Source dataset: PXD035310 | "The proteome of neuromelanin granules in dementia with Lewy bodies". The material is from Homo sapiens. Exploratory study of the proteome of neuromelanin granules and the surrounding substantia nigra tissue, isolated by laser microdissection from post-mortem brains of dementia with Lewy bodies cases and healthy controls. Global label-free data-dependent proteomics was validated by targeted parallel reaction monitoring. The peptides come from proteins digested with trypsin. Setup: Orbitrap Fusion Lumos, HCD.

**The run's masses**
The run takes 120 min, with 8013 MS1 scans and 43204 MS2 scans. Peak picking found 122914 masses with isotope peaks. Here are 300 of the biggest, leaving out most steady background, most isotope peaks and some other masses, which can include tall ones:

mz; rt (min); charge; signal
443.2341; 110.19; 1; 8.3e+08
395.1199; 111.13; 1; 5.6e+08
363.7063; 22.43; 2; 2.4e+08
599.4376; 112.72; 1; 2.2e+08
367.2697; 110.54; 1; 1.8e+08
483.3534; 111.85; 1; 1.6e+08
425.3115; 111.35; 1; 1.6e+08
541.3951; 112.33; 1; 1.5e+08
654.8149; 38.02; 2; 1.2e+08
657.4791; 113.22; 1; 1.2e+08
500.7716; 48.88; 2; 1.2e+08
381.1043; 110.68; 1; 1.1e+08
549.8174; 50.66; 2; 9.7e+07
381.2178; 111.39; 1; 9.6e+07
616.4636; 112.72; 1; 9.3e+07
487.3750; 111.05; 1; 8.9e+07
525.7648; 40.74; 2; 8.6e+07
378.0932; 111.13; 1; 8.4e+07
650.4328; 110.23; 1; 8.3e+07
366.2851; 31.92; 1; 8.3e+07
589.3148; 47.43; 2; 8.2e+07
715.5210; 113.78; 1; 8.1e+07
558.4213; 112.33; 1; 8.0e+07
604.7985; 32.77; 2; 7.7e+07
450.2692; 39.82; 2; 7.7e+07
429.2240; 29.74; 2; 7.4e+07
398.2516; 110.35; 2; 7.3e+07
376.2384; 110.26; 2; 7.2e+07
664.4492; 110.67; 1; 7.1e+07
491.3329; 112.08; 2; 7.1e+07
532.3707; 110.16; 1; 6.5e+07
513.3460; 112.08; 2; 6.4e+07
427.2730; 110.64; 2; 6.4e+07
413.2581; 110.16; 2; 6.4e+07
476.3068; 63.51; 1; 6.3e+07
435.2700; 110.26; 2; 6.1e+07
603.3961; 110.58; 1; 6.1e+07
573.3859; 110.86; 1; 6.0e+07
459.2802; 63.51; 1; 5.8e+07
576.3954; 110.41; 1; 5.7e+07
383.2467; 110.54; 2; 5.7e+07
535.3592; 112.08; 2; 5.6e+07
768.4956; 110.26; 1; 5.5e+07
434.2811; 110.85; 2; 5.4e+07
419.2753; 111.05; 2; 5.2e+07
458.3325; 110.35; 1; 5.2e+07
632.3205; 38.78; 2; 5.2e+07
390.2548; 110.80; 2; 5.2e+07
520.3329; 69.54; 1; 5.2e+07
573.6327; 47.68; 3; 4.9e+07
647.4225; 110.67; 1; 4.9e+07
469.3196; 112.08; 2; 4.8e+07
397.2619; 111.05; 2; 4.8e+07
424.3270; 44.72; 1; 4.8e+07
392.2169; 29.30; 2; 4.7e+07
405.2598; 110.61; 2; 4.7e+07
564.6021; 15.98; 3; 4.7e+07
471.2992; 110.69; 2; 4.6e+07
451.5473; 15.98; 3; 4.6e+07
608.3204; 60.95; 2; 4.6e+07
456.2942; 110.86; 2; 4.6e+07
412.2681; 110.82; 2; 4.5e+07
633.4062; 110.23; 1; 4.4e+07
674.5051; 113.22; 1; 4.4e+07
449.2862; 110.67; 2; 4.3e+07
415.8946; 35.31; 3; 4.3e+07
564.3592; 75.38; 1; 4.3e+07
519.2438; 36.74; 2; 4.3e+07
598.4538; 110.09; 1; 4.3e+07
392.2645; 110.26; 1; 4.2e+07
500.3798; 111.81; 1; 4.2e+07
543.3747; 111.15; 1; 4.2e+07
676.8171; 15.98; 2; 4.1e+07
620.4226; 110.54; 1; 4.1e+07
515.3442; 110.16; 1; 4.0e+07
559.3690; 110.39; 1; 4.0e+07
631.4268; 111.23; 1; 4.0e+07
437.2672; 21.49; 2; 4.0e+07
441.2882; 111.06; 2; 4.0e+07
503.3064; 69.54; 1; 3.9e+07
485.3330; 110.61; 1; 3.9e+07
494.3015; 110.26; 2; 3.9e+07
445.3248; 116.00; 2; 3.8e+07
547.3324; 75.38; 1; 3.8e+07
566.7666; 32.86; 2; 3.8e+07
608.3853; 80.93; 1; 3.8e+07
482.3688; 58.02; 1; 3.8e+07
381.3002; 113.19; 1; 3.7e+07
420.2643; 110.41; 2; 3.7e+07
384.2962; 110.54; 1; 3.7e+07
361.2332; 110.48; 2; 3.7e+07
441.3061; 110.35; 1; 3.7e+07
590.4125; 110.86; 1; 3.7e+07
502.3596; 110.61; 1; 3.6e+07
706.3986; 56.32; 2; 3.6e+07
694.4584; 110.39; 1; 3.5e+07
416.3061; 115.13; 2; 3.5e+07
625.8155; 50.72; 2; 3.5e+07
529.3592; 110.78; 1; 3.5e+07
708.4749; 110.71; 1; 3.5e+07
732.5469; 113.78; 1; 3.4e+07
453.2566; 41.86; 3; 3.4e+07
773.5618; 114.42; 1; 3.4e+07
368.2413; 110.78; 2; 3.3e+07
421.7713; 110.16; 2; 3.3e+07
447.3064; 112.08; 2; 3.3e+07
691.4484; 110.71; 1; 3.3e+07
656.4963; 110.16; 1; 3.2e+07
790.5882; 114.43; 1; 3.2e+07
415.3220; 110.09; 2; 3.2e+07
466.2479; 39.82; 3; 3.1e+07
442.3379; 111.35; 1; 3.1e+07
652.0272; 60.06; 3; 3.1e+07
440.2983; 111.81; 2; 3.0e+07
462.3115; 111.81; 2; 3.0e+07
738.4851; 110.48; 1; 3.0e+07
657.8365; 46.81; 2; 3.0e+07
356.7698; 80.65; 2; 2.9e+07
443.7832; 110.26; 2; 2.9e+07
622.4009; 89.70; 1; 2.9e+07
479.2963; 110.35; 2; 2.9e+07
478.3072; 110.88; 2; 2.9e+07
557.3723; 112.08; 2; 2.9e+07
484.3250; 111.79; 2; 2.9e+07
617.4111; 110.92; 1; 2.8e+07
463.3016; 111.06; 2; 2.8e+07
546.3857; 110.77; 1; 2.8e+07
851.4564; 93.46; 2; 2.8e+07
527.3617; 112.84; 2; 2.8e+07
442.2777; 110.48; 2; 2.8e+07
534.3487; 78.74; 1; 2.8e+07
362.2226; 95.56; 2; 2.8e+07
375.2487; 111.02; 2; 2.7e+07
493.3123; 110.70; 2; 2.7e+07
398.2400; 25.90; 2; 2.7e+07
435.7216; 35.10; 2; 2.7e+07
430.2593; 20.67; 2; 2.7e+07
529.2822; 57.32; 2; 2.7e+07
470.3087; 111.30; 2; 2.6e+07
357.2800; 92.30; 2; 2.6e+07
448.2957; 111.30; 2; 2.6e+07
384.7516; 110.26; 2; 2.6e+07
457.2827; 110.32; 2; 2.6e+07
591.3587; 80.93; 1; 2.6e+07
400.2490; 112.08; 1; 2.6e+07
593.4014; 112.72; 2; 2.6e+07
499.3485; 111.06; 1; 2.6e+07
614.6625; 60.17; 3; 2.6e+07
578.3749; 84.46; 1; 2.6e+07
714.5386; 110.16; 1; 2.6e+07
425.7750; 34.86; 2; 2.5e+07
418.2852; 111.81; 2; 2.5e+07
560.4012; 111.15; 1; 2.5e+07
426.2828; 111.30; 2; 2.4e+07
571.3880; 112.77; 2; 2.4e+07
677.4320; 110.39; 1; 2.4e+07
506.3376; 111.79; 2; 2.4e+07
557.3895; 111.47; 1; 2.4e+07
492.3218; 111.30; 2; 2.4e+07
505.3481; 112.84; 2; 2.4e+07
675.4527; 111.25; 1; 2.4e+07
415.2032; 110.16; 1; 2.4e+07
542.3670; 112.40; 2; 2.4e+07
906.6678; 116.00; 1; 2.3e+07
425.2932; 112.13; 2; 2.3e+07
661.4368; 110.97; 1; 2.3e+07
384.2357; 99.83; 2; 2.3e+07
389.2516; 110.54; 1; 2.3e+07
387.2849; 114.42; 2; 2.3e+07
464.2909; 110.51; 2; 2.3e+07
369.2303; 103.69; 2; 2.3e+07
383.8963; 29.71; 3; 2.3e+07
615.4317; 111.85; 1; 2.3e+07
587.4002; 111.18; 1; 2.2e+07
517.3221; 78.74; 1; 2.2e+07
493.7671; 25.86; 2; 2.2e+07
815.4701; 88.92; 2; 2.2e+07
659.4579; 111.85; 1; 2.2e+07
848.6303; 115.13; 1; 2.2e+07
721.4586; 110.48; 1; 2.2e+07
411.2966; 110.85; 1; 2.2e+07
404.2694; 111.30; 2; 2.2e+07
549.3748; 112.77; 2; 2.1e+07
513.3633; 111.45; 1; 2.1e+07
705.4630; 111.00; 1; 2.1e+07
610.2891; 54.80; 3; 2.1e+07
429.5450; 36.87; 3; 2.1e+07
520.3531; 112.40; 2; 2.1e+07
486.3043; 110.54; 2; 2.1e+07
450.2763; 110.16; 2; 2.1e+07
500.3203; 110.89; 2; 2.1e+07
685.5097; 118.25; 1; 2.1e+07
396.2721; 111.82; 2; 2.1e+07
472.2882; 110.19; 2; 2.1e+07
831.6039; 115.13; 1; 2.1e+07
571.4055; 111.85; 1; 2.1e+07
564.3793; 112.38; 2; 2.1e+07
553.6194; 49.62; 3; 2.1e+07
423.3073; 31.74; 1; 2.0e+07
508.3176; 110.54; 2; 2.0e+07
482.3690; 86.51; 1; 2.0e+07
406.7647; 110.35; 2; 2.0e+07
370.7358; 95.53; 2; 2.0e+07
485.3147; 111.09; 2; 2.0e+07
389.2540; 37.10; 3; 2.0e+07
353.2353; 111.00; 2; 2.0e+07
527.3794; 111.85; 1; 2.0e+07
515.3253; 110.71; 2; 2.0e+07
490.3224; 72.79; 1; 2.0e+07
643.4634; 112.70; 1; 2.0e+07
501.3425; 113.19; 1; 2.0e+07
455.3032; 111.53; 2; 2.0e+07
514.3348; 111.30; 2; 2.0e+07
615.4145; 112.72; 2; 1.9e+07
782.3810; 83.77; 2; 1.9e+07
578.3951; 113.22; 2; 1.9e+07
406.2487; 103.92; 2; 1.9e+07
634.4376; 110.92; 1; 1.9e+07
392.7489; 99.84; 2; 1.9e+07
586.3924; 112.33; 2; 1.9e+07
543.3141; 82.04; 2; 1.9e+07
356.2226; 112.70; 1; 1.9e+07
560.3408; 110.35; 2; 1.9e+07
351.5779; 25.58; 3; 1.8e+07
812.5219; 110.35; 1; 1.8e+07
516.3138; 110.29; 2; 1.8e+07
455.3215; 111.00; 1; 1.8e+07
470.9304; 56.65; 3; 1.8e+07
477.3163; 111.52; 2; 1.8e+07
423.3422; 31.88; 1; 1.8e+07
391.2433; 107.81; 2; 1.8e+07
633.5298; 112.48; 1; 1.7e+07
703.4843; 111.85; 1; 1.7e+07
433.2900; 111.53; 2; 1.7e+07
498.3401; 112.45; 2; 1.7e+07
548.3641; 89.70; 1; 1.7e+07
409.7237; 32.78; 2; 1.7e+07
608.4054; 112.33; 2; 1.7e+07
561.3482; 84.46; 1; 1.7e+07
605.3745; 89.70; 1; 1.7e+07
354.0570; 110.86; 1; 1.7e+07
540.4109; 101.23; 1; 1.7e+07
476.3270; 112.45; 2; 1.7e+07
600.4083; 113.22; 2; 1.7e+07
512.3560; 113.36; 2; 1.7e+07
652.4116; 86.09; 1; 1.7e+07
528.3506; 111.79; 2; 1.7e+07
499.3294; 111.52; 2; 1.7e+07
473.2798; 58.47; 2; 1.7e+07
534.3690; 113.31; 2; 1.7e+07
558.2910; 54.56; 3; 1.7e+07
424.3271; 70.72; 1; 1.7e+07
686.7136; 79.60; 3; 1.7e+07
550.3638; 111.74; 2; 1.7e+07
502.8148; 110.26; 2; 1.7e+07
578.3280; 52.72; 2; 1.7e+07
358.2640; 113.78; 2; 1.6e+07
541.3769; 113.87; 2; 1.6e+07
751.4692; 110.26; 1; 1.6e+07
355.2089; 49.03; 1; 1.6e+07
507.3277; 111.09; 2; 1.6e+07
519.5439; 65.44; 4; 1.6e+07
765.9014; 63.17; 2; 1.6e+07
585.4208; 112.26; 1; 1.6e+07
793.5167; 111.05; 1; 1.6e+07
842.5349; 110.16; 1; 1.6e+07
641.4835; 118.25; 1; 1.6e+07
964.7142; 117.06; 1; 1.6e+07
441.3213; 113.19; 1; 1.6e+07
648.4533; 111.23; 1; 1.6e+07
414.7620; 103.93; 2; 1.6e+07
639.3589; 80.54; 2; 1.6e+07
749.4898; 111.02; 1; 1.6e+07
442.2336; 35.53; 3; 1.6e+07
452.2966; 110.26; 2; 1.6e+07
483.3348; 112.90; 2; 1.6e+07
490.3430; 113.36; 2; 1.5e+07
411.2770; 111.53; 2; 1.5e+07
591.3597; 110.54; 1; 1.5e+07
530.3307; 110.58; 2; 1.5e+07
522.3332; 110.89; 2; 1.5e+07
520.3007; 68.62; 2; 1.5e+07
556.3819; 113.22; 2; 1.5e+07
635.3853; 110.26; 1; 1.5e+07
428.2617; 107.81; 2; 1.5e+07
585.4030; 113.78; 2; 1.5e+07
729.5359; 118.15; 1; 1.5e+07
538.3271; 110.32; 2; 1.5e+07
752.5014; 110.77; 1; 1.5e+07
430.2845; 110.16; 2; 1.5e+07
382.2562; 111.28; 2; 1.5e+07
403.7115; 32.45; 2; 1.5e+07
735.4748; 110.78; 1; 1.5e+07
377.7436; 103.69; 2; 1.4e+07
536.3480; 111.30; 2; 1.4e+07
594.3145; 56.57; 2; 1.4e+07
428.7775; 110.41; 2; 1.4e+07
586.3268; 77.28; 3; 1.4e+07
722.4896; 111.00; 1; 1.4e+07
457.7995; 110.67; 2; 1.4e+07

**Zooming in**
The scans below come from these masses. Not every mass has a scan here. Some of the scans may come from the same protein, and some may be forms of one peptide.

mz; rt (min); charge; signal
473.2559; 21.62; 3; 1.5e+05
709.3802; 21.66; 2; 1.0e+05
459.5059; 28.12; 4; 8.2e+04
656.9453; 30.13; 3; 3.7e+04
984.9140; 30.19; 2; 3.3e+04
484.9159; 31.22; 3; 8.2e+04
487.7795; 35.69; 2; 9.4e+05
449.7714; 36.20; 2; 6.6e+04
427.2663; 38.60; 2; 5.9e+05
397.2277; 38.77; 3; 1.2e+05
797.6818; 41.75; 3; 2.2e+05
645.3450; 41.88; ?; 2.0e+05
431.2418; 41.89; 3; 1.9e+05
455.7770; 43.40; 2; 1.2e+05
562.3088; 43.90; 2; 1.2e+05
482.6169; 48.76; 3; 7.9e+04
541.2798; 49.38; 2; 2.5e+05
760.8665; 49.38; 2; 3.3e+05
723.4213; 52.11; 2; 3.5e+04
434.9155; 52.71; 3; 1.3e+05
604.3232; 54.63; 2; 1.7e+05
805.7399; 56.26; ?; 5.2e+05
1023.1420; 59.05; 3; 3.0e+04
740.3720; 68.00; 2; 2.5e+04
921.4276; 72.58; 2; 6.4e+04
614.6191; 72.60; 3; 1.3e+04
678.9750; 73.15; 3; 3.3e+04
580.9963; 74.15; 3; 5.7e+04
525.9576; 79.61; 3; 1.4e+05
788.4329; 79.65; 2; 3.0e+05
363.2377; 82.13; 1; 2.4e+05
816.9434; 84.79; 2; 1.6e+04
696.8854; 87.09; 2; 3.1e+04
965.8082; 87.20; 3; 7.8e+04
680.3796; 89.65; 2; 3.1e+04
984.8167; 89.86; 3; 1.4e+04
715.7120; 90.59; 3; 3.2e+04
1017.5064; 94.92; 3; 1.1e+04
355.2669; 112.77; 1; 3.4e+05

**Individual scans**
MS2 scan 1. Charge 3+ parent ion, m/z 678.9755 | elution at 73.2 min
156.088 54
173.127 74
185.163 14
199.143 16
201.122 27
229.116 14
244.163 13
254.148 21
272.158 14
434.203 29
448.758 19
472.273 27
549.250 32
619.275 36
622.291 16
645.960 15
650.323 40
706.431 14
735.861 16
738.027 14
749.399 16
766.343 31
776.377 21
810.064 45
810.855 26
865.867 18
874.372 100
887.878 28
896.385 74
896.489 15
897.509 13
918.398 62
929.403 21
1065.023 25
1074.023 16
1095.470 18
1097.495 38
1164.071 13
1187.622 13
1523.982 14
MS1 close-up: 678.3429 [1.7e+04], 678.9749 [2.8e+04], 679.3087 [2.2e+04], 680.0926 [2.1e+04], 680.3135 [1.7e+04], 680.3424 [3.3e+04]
Identified fragments: no assignments
Interpretation: none found

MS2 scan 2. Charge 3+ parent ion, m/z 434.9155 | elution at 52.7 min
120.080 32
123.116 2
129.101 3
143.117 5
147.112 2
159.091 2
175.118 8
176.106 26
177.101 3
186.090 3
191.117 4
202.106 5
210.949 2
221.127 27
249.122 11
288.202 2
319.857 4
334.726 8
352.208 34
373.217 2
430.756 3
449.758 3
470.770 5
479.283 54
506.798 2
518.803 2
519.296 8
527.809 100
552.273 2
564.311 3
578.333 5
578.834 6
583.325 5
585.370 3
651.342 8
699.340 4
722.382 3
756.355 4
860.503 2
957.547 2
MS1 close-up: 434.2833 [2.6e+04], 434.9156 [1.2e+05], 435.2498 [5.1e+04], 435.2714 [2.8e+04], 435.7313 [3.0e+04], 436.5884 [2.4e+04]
Identified fragments:
175.118	y(1) +R
373.217	y(3) +PT
860.503	y(7)
430.756	y(7)++
479.283	y(8)++ +P
319.857	y(8)+++
527.809	y(9)++ +P
352.208	y(9)+++
578.333	y(10)++ +T
249.122	b(2) +FT
470.770	y(8)-NH3++
518.803	y(9)-H2O++
519.296	y(9)-NH3++
221.127	a(2)
120.080	F immonium
578.834	y(10)++ isotope
Interpretation: FTPPAFIRPTR
Confidence in the match: very strong

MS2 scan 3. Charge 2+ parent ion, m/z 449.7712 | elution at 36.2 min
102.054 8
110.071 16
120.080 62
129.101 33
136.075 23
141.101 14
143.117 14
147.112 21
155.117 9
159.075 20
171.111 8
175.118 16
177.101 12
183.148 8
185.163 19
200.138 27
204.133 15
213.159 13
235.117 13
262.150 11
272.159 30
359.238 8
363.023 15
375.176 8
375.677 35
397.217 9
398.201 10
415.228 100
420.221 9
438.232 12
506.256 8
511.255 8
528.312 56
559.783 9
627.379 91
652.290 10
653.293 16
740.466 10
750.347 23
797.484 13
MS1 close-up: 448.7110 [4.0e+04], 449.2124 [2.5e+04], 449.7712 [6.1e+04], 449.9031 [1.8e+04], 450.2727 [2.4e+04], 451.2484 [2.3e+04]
Identified fragments:
147.112	y(1) +K
204.133	y(2) +G
415.228	y(4) +PN
528.312	y(5) +L
627.379	y(6) +V
740.466	y(7) +I
797.484	y(8) +G
159.075	b(2) +TG
272.159	b(3) +I
129.101	y(1)-H2O
397.217	y(4)-H2O
398.201	y(4)-NH3
143.117	internal GI-CO
171.111	internal GI
185.163	internal IV-CO
213.159	internal IV
Interpretation: TGIVLPNGK
Confidence in the match: very strong

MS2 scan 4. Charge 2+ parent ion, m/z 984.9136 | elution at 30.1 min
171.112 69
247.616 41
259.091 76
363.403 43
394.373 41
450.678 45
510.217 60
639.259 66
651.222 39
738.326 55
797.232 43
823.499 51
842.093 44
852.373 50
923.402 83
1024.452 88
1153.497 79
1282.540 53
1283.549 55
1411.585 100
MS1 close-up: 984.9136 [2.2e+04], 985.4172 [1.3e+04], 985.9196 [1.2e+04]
Identified fragments:
510.217	y(4)
639.259	y(5) +E
738.326	y(6) +V
852.373	y(7) +N
923.402	y(8) +A
1024.452	y(9) +T
1153.497	y(10) +E
1282.540	y(11) +E
1411.585	y(12) +E
171.112	b(2) +AV
259.091	internal EE
1283.549	y(11) isotope
Interpretation: AVEEEEEETANVEM(+15.99)SEK
Confidence in the match: very strong

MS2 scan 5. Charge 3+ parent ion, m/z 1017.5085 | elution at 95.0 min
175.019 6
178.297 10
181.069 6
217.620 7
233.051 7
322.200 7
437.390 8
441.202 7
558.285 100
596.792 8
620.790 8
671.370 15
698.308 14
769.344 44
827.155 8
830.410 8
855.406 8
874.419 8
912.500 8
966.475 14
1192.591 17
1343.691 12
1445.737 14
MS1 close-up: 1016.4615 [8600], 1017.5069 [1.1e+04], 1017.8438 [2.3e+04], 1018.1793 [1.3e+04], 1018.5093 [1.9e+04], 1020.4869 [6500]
Identified fragments:
558.285	y(5)
671.370	y(6) +L
1343.691	y(12)
698.308	b(6)
769.344	b(7) +A
1192.591	b(11)
Interpretation: (+57.02)-SPQAQEAPVNIDEGLTGC(+57.02)TIQLLPAQDK
Confidence in the match: very weak

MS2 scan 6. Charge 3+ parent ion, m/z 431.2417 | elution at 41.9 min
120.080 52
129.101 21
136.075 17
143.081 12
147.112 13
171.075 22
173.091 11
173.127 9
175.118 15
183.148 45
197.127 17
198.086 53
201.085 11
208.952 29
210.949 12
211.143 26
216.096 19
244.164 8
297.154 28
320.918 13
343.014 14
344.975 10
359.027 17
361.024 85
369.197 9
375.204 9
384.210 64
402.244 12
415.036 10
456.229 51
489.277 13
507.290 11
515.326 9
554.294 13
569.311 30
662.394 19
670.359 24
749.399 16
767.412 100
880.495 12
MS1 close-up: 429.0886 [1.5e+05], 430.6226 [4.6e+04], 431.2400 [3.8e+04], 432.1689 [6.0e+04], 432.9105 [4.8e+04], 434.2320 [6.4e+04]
Identified fragments:
175.118	y(1) +R
369.197	y(3) +GH
456.229	y(4) +S
569.311	y(5) +I
670.359	y(6) +T
767.412	y(7) +P
384.210	y(7)++
880.495	y(8) +L
489.277	y(9)++ +P
216.096	b(2) +(+57.02)-GT
749.399	y(7)-H2O
375.204	y(7)-H2O++
198.086	b(2)-H2O
297.154	b(3)-H2O
507.290	b(5)-H2O
183.148	internal PL-CO
197.127	internal VP
211.143	internal PL
Interpretation: (+57.02)-GTVPLPTISGHR
Confidence in the match: moderate

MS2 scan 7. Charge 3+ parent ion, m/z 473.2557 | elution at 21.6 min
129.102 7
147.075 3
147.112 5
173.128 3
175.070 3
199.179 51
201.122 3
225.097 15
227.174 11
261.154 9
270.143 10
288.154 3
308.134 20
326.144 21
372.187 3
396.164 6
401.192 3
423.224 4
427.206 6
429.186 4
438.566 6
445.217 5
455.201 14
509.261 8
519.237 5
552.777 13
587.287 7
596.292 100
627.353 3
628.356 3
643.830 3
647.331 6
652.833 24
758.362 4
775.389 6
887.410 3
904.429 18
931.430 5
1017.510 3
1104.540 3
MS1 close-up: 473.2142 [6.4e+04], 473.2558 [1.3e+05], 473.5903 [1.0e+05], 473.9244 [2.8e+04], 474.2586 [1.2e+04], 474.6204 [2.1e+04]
Identified fragments:
147.112	y(1) +K
261.154	y(2) +N
519.237	y(4) +EE
647.331	y(5) +K
775.389	y(6) +Q
904.429	y(7) +E
1017.510	y(8) +I
509.261	y(8)++
1104.540	y(9) +S
552.777	y(9)++
596.292	y(10)++ +S
652.833	y(11)++ +I
227.174	b(2) +II
129.102	y(1)-H2O
372.187	y(3)-H2O
758.362	y(6)-NH3
887.410	y(7)-NH3
587.287	y(10)-H2O++
643.830	y(11)-H2O++
199.179	a(2)
147.075	internal SS-CO
173.128	internal IS-CO
175.070	internal SS
201.122	internal IS
270.143	internal ISS-H2O
288.154	internal ISS
Interpretation: IISSIEQKEENK
Confidence in the match: very strong

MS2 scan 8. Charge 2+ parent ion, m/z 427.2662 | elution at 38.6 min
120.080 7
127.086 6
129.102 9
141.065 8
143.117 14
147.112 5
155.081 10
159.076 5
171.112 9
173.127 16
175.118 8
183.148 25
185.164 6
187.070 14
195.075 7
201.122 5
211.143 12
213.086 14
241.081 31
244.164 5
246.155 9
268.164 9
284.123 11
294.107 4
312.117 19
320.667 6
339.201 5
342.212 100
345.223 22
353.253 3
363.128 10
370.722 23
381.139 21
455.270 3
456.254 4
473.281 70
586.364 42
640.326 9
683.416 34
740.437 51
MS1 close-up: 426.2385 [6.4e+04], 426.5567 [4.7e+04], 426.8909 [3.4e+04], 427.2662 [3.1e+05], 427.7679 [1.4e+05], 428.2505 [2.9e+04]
Identified fragments:
175.118	y(1) +R
246.155	y(2) +A
345.223	y(3) +V
473.281	y(4) +Q
586.364	y(5) +L
683.416	y(6) +P
342.212	y(6)++
740.437	y(7) +G
370.722	y(7)++
171.112	b(2) +LG
268.164	b(3) +P
455.270	y(4)-H2O
456.254	y(4)-NH3
143.117	a(2)
127.086	internal GP-CO
155.081	internal GP
183.148	internal PL-CO
211.143	internal PL
339.201	internal PLQ
Interpretation: LGPLQVAR
Confidence in the match: very strong

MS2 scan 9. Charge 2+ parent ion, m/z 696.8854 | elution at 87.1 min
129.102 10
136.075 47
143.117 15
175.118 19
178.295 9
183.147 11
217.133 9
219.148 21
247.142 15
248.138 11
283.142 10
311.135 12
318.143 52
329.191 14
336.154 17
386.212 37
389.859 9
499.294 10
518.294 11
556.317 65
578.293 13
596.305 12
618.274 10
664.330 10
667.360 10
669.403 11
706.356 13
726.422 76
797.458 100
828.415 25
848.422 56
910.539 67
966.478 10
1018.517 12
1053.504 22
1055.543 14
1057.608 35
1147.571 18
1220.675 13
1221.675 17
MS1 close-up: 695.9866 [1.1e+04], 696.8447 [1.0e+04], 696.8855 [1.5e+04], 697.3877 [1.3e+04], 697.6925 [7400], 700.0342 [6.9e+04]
Identified fragments:
175.118	y(1) +R
329.191	y(3) +PG
386.212	y(4) +G
499.294	y(5) +L
556.317	y(6) +G
669.403	y(7) +L
726.422	y(8) +G
797.458	y(9) +A
910.539	y(10) +L
1057.608	y(11) +F
1220.675	y(12) +Y
336.154	b(3) +ATY
596.305	b(5) +FL
318.143	b(3)-H2O
578.293	b(5)-H2O
706.356	b(7)-H2O
283.142	internal YF-CO
311.135	internal YF
136.075	Y immonium
1221.675	y(12) isotope
Interpretation: ATYFLAGLGLGPGR
Confidence in the match: very strong

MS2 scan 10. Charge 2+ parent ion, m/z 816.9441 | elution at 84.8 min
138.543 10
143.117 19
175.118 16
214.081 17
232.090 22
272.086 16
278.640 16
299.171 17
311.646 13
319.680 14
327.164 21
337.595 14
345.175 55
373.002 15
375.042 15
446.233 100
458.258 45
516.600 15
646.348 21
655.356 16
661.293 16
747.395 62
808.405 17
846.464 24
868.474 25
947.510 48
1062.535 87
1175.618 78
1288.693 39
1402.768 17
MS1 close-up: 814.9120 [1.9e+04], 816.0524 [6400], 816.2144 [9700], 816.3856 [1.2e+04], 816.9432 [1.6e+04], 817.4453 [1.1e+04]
Identified fragments:
175.118	y(1) +R
446.233	y(4) +PSS
646.348	y(6) +SI
747.395	y(7) +T
846.464	y(8) +V
947.510	y(9) +T
1062.535	y(10) +D
1175.618	y(11) +L
1288.693	y(12) +L
232.090	b(2) +(+57.02)-SS
345.175	b(3) +L
458.258	b(4) +L
214.081	b(2)-H2O
327.164	b(3)-H2O
868.474	b(8)-H2O
Interpretation: (+57.02)-SSLLLDTVTSIPSSR
Confidence in the match: moderate

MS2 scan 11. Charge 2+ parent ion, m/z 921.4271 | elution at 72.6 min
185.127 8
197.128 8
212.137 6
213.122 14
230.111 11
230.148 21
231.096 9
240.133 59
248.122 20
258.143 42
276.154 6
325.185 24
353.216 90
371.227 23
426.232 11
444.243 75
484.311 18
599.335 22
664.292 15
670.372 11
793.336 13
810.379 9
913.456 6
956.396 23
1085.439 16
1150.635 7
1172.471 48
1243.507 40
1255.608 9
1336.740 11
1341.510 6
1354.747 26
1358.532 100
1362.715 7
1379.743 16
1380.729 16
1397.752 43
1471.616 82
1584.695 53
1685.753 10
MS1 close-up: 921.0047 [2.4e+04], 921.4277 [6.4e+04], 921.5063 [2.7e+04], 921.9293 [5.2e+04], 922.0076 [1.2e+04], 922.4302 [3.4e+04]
Identified fragments:
276.154	y(2) +EK
664.292	y(5) +C(+57.02)EV
793.336	y(6) +E
956.396	y(7) +Y
1085.439	y(8) +E
1172.471	y(9) +S
1243.507	y(10) +A
1358.532	y(11) +D
1471.616	y(12) +L
1584.695	y(13) +L
1685.753	y(14) +T
258.143	b(2) +(+57.02)-VT
371.227	b(3) +L
484.311	b(4) +L
599.335	b(5) +D
670.372	b(6) +A
1341.510	y(11)-NH3
240.133	b(2)-H2O
353.216	b(3)-H2O
230.148	a(2)
Interpretation: (+57.02)-VTLLDASEYEC(+57.02)EVEK
Confidence in the match: strong

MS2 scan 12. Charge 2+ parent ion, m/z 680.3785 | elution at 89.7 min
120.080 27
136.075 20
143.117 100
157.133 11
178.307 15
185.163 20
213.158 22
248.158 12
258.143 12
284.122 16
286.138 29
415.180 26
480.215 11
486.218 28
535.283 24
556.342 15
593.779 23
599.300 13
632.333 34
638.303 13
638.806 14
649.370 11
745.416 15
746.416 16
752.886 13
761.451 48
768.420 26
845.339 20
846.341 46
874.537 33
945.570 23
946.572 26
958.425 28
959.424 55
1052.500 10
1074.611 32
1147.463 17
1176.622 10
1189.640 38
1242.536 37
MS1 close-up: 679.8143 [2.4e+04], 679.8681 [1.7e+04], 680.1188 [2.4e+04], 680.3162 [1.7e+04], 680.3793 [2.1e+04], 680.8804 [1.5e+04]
Identified fragments:
248.158	y(2) +TK
535.283	y(4) +TW
761.451	y(6) +LI
874.537	y(7) +I
945.570	y(8) +A
1074.611	y(9) +E
1189.640	y(10) +D
286.138	b(2) +(+57.02)-ID
415.180	b(3) +E
486.218	b(4) +A
599.300	b(5) +I
143.117	a(1)
258.143	a(2)
946.572	y(8) isotope
Interpretation: (+57.02)-IDEAILITWTK
Confidence in the match: strong

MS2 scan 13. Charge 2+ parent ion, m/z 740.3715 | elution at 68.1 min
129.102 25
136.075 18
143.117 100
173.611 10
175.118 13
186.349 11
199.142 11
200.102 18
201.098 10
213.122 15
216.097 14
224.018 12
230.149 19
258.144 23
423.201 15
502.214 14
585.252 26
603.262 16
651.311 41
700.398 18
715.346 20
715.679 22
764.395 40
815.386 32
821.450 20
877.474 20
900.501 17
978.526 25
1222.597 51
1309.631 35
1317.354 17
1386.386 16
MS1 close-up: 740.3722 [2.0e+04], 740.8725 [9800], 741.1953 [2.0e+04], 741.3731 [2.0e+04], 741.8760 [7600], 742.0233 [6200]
Identified fragments:
175.118	y(1) +R
423.201	y(3) +M(+15.99)T
651.311	y(5) +DI
764.395	y(6) +I
877.474	y(7) +L
978.526	y(8) +T
1222.597	y(10) +DE
1309.631	y(11) +S
258.144	b(2) +(+57.02)-LS
502.214	b(4) +DE
603.262	b(5) +T
700.398	y(6)-CH4SO
585.252	b(5)-H2O
143.117	a(1)
230.149	a(2)
Interpretation: (+57.02)-LSDETLIDIM(+15.99)TR
Confidence in the match: strong

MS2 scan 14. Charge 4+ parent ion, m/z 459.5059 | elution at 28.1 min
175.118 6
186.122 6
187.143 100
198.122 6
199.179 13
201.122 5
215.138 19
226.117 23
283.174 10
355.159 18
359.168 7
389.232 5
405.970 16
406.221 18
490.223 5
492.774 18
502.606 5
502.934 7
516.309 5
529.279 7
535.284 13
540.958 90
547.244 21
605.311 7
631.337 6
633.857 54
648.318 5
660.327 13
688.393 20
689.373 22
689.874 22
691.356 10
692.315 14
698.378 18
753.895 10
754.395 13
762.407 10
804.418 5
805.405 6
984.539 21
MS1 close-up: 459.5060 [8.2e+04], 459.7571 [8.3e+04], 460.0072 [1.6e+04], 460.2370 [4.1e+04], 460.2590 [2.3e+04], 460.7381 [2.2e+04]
Identified fragments:
175.118	y(1) +R
516.309	y(4) +EVL
631.337	y(5) +D
984.539	y(8) +PQK
492.774	y(8)++
633.857	y(11)++ +PGK
698.378	y(12)++ +E
762.407	y(13)++ +Q
540.958	y(14)+++ +P
405.970	y(14)++++
215.138	b(2) +TL
689.373	y(12)-H2O++
753.895	y(13)-NH3++
187.143	a(2)
186.122	internal GK
198.122	internal PQ-CO
226.117	internal PQ
283.174	internal PGK
355.159	internal PQE
406.221	y(14)++++ isotope
689.874	y(12)-H2O++ isotope
754.395	y(13)-NH3++ isotope
Interpretation: TLPQEPGKPQKDEVLR
Confidence in the match: very strong

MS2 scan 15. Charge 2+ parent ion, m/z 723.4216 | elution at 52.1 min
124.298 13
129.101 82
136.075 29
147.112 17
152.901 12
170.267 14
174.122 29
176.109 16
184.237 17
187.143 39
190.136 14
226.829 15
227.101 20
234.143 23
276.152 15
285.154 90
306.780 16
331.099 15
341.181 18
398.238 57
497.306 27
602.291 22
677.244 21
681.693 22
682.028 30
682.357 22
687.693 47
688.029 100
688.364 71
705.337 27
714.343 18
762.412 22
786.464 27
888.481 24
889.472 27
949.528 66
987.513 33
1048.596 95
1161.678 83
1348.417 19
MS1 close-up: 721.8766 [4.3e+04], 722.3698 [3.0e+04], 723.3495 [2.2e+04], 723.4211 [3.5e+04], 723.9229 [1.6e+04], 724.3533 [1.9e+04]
Identified fragments:
147.112	y(1) +K
234.143	y(2) +S
786.464	y(7)
949.528	y(8) +Y
1048.596	y(9) +V
1161.678	y(10) +I
285.154	b(2) +(+57.02)-VQ
398.238	b(3) +I
497.306	b(4) +V
129.101	a(1)
136.075	Y immonium
Interpretation: (+57.02)-VQIVYKPVDLSK
Confidence in the match: moderate

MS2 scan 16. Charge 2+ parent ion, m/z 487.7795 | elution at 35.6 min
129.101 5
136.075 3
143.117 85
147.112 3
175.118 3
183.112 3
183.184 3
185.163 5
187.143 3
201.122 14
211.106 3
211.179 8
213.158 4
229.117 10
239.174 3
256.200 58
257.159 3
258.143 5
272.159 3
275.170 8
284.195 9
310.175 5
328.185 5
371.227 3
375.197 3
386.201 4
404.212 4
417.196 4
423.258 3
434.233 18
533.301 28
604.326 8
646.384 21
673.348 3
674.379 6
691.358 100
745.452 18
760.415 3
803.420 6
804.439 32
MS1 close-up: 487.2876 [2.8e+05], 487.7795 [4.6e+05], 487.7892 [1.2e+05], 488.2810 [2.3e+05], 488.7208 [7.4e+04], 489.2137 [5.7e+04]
Identified fragments:
147.112	y(1) +K
275.170	y(2) +Q
404.212	y(3) +E
604.326	y(5) +SI
691.358	y(6) +S
804.439	y(7) +I
284.195	b(2) +(+57.02)-II
371.227	b(3) +S
129.101	y(1)-H2O
257.159	y(2)-H2O
258.143	y(2)-NH3
386.201	y(3)-H2O
673.348	y(6)-H2O
143.117	a(1)
256.200	a(2)
183.112	internal IS-H2O
201.122	internal IS
417.196	internal SSIE
Interpretation: (+57.02)-IISSIEQK
Confidence in the match: strong

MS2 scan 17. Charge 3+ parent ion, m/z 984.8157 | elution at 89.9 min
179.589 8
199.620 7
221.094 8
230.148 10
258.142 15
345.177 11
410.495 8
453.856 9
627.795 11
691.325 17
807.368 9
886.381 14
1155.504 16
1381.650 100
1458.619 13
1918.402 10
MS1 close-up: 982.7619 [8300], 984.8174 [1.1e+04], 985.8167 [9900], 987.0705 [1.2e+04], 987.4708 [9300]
Identified fragments:
1381.650	y(13)
691.325	y(13)++
258.142	b(2) +(+57.02)-SL
345.177	b(3) +S
886.381	b(8)
1155.504	b(11)-H2O
230.148	a(2)
Interpretation: (+57.02)-SLSPEDAESLSVLSVPSPDTANQEPTPK
Confidence in the match: very weak

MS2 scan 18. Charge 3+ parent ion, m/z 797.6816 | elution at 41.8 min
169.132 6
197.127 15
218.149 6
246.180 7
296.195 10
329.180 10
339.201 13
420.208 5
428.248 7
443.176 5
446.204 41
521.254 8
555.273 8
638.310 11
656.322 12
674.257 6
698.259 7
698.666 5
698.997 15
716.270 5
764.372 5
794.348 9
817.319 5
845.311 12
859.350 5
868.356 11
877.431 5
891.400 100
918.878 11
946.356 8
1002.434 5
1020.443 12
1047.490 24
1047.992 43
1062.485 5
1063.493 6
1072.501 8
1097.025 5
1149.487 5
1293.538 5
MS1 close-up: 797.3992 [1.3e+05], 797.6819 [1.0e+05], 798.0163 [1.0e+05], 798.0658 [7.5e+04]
Identified fragments:
218.149	y(2) +AK
420.208	y(4) +SD
521.254	y(5) +T
794.348	y(8) +GSE
891.400	y(9) +P
446.204	y(9)++
1020.443	y(10) +E
1149.487	y(11) +E
1293.538	y(13) +GS
868.356	y(17)++
918.878	y(18)++ +T
555.273	b(5)
656.322	b(6) +T
1002.434	y(10)-H2O
859.350	y(17)-H2O++
638.310	b(6)-H2O
339.201	internal PLQ
443.176	internal PTED
Interpretation: ESPLQTPTEDGSEEPGSETSDAK
Confidence in the match: strong

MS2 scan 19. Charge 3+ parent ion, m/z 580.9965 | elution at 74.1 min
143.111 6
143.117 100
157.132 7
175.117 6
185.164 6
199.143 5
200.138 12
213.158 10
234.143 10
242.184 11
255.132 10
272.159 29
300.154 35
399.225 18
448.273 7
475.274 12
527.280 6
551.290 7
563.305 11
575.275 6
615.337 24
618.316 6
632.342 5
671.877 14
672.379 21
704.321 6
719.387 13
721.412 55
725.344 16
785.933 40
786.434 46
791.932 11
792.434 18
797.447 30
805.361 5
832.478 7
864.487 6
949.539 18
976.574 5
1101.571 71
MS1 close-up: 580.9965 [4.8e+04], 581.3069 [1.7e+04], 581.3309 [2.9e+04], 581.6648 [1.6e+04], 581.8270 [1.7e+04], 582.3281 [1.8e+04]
Identified fragments:
234.143	y(2) +SK
448.273	y(4) +LT
563.305	y(5) +D
719.387	y(7) +GV
832.478	y(8) +L
1101.571	y(11) +PGD
551.290	y(11)++
615.337	y(12)++ +K
671.877	y(13)++ +I
721.412	y(14)++ +V
785.933	y(15)++ +E
300.154	b(2) +(+57.02)-IE
399.225	b(3) +V
143.117	a(1)
272.159	a(2)
185.164	internal VI-CO
213.158	internal VI
242.184	internal IK
672.379	y(13)++ isotope
786.434	y(15)++ isotope
Interpretation: (+57.02)-IEVIKPGDLGVDLTSK
Confidence in the match: strong

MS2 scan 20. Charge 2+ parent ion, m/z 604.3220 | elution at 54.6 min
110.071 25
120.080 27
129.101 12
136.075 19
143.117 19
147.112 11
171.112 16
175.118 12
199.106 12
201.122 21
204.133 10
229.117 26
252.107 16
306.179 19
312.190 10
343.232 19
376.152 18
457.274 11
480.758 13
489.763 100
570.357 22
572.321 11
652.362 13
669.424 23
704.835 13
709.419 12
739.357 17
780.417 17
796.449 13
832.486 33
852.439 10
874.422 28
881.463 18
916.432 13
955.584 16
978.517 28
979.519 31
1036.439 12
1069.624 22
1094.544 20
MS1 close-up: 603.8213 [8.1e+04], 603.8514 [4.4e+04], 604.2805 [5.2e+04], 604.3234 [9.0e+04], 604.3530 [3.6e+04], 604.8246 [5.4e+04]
Identified fragments:
147.112	y(1) +K
343.232	y(3) +PV
457.274	y(4) +N
570.357	y(5) +L
669.424	y(6) +V
832.486	y(7) +Y
979.519	y(8) +M(+15.99)
1094.544	y(9) +D
229.117	b(2) +LD
376.152	b(3) +M(+15.99)
129.101	y(1)-H2O
201.122	a(2)
572.321	precursor-CH4SO++
136.075	Y immonium
Interpretation: LDM(+15.99)YVLNPVK
Confidence in the match: very strong

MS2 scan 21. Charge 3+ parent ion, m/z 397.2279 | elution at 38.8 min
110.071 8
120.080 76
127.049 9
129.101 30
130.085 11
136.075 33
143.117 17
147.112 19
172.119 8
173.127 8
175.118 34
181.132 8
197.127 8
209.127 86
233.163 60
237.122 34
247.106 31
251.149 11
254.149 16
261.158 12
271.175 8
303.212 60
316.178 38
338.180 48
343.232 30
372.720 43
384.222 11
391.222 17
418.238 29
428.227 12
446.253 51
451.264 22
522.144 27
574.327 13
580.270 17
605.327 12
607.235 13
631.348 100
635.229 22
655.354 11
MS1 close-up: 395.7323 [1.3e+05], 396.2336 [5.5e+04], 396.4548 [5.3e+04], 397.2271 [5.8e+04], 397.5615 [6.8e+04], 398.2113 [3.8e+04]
Identified fragments: no assignments
Interpretation: no confident match

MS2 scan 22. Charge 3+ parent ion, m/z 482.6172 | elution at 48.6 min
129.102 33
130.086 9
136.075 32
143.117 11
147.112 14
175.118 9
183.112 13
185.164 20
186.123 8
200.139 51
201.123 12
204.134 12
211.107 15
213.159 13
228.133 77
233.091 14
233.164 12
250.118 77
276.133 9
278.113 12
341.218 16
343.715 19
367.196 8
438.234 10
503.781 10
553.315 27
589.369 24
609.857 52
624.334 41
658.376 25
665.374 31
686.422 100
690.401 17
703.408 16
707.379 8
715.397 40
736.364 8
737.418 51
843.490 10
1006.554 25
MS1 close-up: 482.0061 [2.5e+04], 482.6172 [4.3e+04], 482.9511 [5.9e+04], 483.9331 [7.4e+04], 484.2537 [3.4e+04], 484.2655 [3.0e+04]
Identified fragments:
147.112	y(1) +K
715.397	y(6)
843.490	y(7) +K
1006.554	y(8) +Y
503.781	y(8)++
553.315	y(9)++ +V
609.857	y(10)++ +I
228.133	b(2) +VQ
341.218	b(3) +I
129.102	y(1)-H2O
130.086	y(1)-NH3
665.374	y(11)-NH3++
211.107	b(2)-NH3
200.139	a(2)
183.112	internal LS-H2O
185.164	internal IV-CO
201.123	internal LS
213.159	internal IV
136.075	Y immonium
Interpretation: VQIVYKPVD(+57.02)LSK
Confidence in the match: weak
Runners-up: VQIVYK(+57.02)PVDLSK (very weak)
Positional isomers that this scan does not fully resolve.

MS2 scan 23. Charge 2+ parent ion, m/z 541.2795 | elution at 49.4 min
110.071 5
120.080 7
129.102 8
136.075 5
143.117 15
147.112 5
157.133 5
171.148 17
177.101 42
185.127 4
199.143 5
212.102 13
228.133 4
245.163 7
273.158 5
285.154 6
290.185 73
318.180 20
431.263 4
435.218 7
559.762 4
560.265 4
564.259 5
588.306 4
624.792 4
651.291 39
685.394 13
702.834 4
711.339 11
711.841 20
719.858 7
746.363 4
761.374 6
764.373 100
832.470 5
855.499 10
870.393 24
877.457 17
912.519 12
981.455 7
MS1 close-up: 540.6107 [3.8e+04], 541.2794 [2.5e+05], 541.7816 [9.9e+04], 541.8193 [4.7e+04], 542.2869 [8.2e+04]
Identified fragments:
147.112	y(1) +K
435.218	y(5)
564.259	y(6) +E
651.291	y(7) +S
764.373	y(8) +L
877.457	y(9) +L
318.180	b(2) +(+57.02)-FL
431.263	b(3) +L
129.102	y(1)-H2O
746.363	y(8)-H2O
177.101	a(1)
290.185	a(2)
120.080	F immonium
Interpretation: (+57.02)-FLLSESGSGK
Confidence in the match: moderate

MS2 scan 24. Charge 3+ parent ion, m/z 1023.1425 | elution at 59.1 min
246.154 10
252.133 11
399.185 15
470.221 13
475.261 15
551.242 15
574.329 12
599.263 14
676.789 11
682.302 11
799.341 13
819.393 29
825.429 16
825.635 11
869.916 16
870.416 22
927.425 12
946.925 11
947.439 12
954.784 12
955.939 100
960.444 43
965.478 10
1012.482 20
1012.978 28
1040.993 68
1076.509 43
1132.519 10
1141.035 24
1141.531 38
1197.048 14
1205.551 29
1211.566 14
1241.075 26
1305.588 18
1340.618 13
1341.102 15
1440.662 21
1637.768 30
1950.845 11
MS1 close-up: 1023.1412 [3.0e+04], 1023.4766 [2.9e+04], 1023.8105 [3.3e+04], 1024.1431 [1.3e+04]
Identified fragments:
246.154	y(2) +AR
475.261	y(4) +TQ
574.329	y(5) +V
825.429	y(7) +GH(+57.02)
1211.566	y(11)
1340.618	y(12) +E
1637.768	y(15) +PSL
819.393	y(15)++
869.916	y(16)++ +T
927.425	y(17)++ +D
955.939	y(18)++ +G
1012.482	y(19)++ +I
1040.993	y(20)++ +G
1076.509	y(21)++ +A
1141.035	y(22)++ +E
1205.551	y(23)++ +E
1241.075	y(24)++ +A
1305.588	y(25)++ +E
1341.102	y(26)++ +A
960.444	y(28)+++ +PT
946.925	y(18)-H2O++
947.439	y(18)-NH3++
1132.519	y(22)-NH3++
1197.048	y(23)-NH3++
399.185	internal PTAE
470.221	internal PTAEA
599.263	internal PTAEAE
870.416	y(16)++ isotope
1012.978	y(19)++ isotope
1141.531	y(22)++ isotope
Interpretation: STPTAEAEEAGIGDTPSLEDEAAGH(+57.02)VTQAR
Confidence in the match: moderate

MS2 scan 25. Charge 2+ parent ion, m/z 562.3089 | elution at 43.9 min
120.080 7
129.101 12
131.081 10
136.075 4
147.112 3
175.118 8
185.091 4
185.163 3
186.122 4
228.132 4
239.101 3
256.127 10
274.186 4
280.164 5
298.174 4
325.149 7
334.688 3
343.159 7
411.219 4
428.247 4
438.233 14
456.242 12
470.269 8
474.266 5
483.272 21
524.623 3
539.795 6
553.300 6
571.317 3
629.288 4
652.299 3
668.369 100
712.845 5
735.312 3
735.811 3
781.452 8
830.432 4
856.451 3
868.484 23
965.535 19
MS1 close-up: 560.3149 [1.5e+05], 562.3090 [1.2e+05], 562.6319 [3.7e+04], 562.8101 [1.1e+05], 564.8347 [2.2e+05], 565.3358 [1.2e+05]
Identified fragments:
175.118	y(1) +R
470.269	y(4) +PPT
571.317	y(5) +T
668.369	y(6) +P
334.688	y(6)++
781.452	y(7) +L
868.484	y(8) +S
965.535	y(9) +P
483.272	y(9)++
256.127	b(2) +(+57.02)-TP
343.159	b(3) +S
456.242	b(4) +L
553.300	b(5) +P
474.266	y(9)-H2O++
325.149	b(3)-H2O
438.233	b(4)-H2O
830.432	b(8)-H2O
131.081	a(1)
228.132	a(2)
428.247	a(4)
185.091	internal PS
280.164	internal PSL-H2O
298.174	internal PSL
Interpretation: (+57.02)-TPSLPTPPTR
Confidence in the match: strong

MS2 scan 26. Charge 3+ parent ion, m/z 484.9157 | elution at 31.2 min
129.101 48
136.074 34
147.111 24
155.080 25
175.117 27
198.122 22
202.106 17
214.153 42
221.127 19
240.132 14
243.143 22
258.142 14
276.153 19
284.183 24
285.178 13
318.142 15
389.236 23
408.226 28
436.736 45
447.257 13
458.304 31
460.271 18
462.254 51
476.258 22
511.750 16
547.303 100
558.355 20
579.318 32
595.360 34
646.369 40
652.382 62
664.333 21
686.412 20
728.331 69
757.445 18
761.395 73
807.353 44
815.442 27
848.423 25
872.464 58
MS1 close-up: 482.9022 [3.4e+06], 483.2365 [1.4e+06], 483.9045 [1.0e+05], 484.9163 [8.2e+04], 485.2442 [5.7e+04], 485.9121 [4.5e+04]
Identified fragments:
147.111	y(1) +K
276.153	y(2) +E
389.236	y(3) +I
460.271	y(4) +A
547.303	y(5) +S
646.369	y(6) +V
761.395	y(7) +D
848.423	y(8) +S
243.143	b(2) +(+57.02)-GK
807.353	b(7)
129.101	y(1)-H2O
258.142	y(2)-H2O
Interpretation: (+57.02)-GKFNTSDVSAIEK
Confidence in the match: weak
Runners-up: GK(+57.02)FNTSDVSAIEK (very weak)
Positional isomers that this scan does not fully resolve.

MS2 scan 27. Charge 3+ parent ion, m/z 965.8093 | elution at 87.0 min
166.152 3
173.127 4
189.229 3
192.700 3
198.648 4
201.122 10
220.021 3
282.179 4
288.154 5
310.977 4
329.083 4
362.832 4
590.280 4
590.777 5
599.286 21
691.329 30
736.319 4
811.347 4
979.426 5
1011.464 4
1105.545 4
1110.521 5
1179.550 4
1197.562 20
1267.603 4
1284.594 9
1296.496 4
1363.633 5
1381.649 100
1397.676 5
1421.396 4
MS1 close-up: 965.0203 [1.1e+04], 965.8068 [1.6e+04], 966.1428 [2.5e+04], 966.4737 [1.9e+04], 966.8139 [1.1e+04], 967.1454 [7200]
Identified fragments:
1197.562	y(11)
599.286	y(11)++
1284.594	y(12) +S
1381.649	y(13) +P
691.329	y(13)++
201.122	b(2) +SL
288.154	b(3) +S
1179.550	y(11)-H2O
590.280	y(11)-H2O++
590.777	y(11)-NH3++
1363.633	y(13)-H2O
811.347	b(8)-H2O
1011.464	b(10)-H2O
1397.676	b(14)-H2O
173.127	a(2)
Interpretation: SLSPEDAESLSVLSVPSPDTANQEPTPK
Confidence in the match: weak

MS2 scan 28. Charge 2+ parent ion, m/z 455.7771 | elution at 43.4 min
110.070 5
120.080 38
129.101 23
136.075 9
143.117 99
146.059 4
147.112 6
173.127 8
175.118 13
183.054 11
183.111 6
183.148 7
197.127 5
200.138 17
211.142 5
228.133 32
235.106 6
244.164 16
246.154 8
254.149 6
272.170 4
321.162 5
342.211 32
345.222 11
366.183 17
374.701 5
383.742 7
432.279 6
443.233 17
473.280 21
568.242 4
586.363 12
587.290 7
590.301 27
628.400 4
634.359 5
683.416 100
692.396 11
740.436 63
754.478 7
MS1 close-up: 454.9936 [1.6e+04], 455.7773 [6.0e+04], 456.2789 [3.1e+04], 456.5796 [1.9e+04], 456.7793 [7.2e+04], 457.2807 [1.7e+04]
Compared with scan 8, the neutral mass is about 57.02 Da heavier. Shared peaks include scan 8's y(1), y(2), y(3), y(4), y(5), y(6), y(6)++ and y(7). Moved by the same mass: scan 8's b(2) to 228.133.
Identified fragments:
175.118	y(1) +R
246.154	y(2) +A
345.222	y(3) +V
473.280	y(4) +Q
586.363	y(5) +L
683.416	y(6) +P
342.211	y(6)++
740.436	y(7) +G
228.133	b(2) +(+57.02)-LG
143.117	a(1)
200.138	a(2)
183.148	internal PL-CO
211.142	internal PL
Interpretation: (+57.02)-LGPLQVAR
Confidence in the match: strong

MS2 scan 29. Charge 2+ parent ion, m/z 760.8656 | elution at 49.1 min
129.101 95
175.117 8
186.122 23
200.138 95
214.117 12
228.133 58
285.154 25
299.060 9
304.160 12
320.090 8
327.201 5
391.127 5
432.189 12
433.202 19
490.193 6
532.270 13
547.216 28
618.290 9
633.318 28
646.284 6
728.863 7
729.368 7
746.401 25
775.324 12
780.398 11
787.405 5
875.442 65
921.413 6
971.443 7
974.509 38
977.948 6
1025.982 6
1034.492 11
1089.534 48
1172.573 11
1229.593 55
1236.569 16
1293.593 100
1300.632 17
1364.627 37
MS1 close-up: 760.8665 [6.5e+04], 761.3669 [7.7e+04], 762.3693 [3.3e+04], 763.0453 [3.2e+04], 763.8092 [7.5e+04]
Identified fragments:
175.117	y(1) +R
304.160	y(2) +E
433.202	y(3) +E
532.270	y(4) +V
633.318	y(5) +T
746.401	y(6) +L
875.442	y(7) +E
974.509	y(8) +V
1089.534	y(9) +D
1236.569	y(10) +M(+15.99)
1293.593	y(11) +G
1364.627	y(12) +A
228.133	b(2) +(+57.02)-VA
285.154	b(3) +G
432.189	b(4) +M(+15.99)
547.216	b(5) +D
646.284	b(6) +V
775.324	b(7) +E
729.368	y(6)-NH3
1172.573	y(10)-CH4SO
1229.593	y(11)-CH4SO
1300.632	y(12)-CH4SO
971.443	b(9)-H2O
129.101	a(1)
200.138	a(2)
618.290	a(6)
728.863	precursor-CH4SO++
320.090	internal GM(+15.99)D
391.127	internal AGM(+15.99)D
Interpretation: (+57.02)-VAGM(+15.99)DVELTVEER
Confidence in the match: strong

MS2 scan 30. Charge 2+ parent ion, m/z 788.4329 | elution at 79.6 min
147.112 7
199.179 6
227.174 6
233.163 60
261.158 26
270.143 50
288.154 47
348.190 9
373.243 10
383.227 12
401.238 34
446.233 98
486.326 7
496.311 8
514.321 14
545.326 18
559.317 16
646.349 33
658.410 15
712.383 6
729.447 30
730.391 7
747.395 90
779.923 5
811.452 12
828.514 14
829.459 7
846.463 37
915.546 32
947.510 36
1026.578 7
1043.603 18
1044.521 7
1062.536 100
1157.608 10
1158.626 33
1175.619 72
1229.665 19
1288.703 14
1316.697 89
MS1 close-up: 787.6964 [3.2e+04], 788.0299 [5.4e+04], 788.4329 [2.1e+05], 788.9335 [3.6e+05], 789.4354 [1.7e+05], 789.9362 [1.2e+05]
Identified fragments:
446.233	y(4)
559.317	y(5) +I
646.349	y(6) +S
747.395	y(7) +T
846.463	y(8) +V
947.510	y(9) +T
1062.536	y(10) +D
1175.619	y(11) +L
1288.703	y(12) +L
288.154	b(3) +SSL
401.238	b(4) +L
514.321	b(5) +L
730.391	b(7) +DT
829.459	b(8) +V
1044.521	y(10)-H2O
1157.608	y(11)-H2O
270.143	b(3)-H2O
383.227	b(4)-H2O
496.311	b(5)-H2O
712.383	b(7)-H2O
811.452	b(8)-H2O
373.243	a(4)
486.326	a(5)
199.179	internal LL-CO
227.174	internal LL
Interpretation: SSLLLDTVTSIPSSR
Confidence in the match: very strong
Looks chimeric with: FISADQSVALGELVK, 2+, precursor 788.93. Ions: y(1) 147.112, b(2) 261.158, b(3) 348.190, y(5) 545.326, y(6) 658.410, y(7) 729.447, y(8) 828.514, y(9) 915.546, y(10) 1043.603, y(11) 1158.626, y(12) 1229.665, y(13) 1316.697

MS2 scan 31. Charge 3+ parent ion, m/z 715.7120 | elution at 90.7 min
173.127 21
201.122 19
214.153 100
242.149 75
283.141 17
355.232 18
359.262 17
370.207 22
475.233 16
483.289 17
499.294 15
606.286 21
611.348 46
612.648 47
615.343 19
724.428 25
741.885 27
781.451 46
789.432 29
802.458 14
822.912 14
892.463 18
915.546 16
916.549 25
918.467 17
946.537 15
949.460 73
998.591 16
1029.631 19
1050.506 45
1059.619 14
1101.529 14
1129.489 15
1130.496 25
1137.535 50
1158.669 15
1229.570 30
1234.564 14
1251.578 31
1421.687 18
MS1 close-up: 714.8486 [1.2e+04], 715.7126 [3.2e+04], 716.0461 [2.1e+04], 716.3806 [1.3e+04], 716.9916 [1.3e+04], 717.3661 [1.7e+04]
Identified fragments:
359.262	y(3) +LVK
789.432	y(7)
949.460	y(8) +C(+57.02)
475.233	y(8)++
1050.506	y(9) +T
1137.535	y(10) +S
1251.578	y(11) +N
1421.687	y(13) +GL
242.149	b(2) +(+57.02)-AI
355.232	b(3) +L
483.289	b(4) +Q
611.348	b(5) +Q
724.428	b(6) +L
781.451	b(7) +G
1234.564	y(11)-NH3
822.912	y(15)-H2O++
214.153	a(2)
173.127	internal SI-CO
201.122	internal SI
370.207	internal LQQ
Interpretation: (+57.02)-AILQQLGLNSTC(+57.02)DDSILVK
Confidence in the match: moderate

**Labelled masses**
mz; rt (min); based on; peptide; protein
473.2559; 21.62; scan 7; IISSIEQKEENK; YWHAE
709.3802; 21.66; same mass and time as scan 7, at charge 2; IISSIEQKEENK; YWHAE
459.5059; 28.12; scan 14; TLPQEPGKPQKDEVLR; MAP1A
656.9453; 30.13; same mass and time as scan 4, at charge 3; AVEEEEEETANVEM(+15.99)SEK; MAP1A
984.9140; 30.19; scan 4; AVEEEEEETANVEM(+15.99)SEK; MAP1A
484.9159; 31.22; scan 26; (+57.02)-GKFNTSDVSAIEK (uncertain); HK1, if the peptide is right
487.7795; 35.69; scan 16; (+57.02)-IISSIEQK; YWHAE
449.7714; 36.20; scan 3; TGIVLPNGK; MAP1A
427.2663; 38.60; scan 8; LGPLQVAR; ETFB
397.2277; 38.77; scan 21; unassigned; -
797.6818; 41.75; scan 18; ESPLQTPTEDGSEEPGSETSDAK; MAPT
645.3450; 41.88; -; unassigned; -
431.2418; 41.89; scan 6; (+57.02)-GTVPLPTISGHR (uncertain); MAP1A, if the peptide is right
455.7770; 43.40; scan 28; (+57.02)-LGPLQVAR; ETFB
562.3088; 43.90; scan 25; (+57.02)-TPSLPTPPTR; MAPT
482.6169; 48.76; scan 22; VQIVYKPVD(+57.02)LSK (only a guess); MAPT, if the peptide is right
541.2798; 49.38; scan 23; (+57.02)-FLLSESGSGK (uncertain); HK1, if the peptide is right
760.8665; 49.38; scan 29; (+57.02)-VAGM(+15.99)DVELTVEER; YWHAE
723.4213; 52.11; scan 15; (+57.02)-VQIVYKPVDLSK (uncertain); MAPT, if the peptide is right
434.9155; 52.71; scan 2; FTPPAFIRPTR; PHF24
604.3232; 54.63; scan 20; LDM(+15.99)YVLNPVK; MAP1A
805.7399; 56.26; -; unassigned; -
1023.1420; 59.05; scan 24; STPTAEAEEAGIGDTPSLEDEAAGH(+57.02)VTQAR (uncertain); a variant or close relative of MAPT, if the peptide is right
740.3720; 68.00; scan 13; (+57.02)-LSDETLIDIM(+15.99)TR; HK1
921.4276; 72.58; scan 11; (+57.02)-VTLLDASEYEC(+57.02)EVEK; EPB41L1
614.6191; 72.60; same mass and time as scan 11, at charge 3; (+57.02)-VTLLDASEYEC(+57.02)EVEK; EPB41L1
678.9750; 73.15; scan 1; unassigned; -
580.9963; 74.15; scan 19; (+57.02)-IEVIKPGDLGVDLTSK; ETFB
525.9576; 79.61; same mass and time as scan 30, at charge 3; SSLLLDTVTSIPSSR; MAP1A
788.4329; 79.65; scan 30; SSLLLDTVTSIPSSR; MAP1A
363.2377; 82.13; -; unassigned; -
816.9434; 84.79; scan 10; (+57.02)-SSLLLDTVTSIPSSR (uncertain); MAP1A, if the peptide is right
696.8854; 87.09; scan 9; ATYFLAGLGLGPGR; CARNS1
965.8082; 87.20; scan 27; SLSPEDAESLSVLSVPSPDTANQEPTPK (uncertain); MAP1A, if the peptide is right
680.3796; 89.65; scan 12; (+57.02)-IDEAILITWTK; HK1
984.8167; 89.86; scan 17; (+57.02)-SLSPEDAESLSVLSVPSPDTANQEPTPK (only a guess); MAP1A, if the peptide is right
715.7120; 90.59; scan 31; (+57.02)-AILQQLGLNSTC(+57.02)DDSILVK (uncertain); HK1, if the peptide is right
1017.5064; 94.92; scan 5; (+57.02)-SPQAQEAPVNIDEGLTGC(+57.02)TIQLLPAQDK (only a guess); MAP1A, if the peptide is right
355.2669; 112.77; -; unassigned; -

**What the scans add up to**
- Scans 3, 4, 14, 20 and 30: 5 peptides of Microtubule-associated protein 1A (MAP1A, P78559). These scans cover residues 198-207, 227-235, 865-879, 937-953 and 1124-1139 of its 2803 residues. Scans 5, 6, 10, 17 and 27 may belong here too.
- Scans 7, 16 and 29: 3 peptides of 14-3-3 protein epsilon (YWHAE, P62258). These scans cover residues 30-42 and 62-73 of its 255 residues.
- Scans 8, 19 and 28: 2 peptides of Electron transfer flavoprotein subunit beta (ETFB, P38117). These scans cover residues 99-106 and 206-221 of its 255 residues.
- Scans 12 and 13: 2 peptides of Hexokinase-1 (HK1, P19367). These scans cover residues 31-42 and 163-173 of its 917 residues. Scans 23, 26 and 31 may belong here too.
- Scans 18 and 25: 2 peptides of Microtubule-associated protein tau (MAPT, P10636). These scans cover residues 45-67 and 529-538 of its 758 residues. Scans 15, 22 and 24 may belong here too.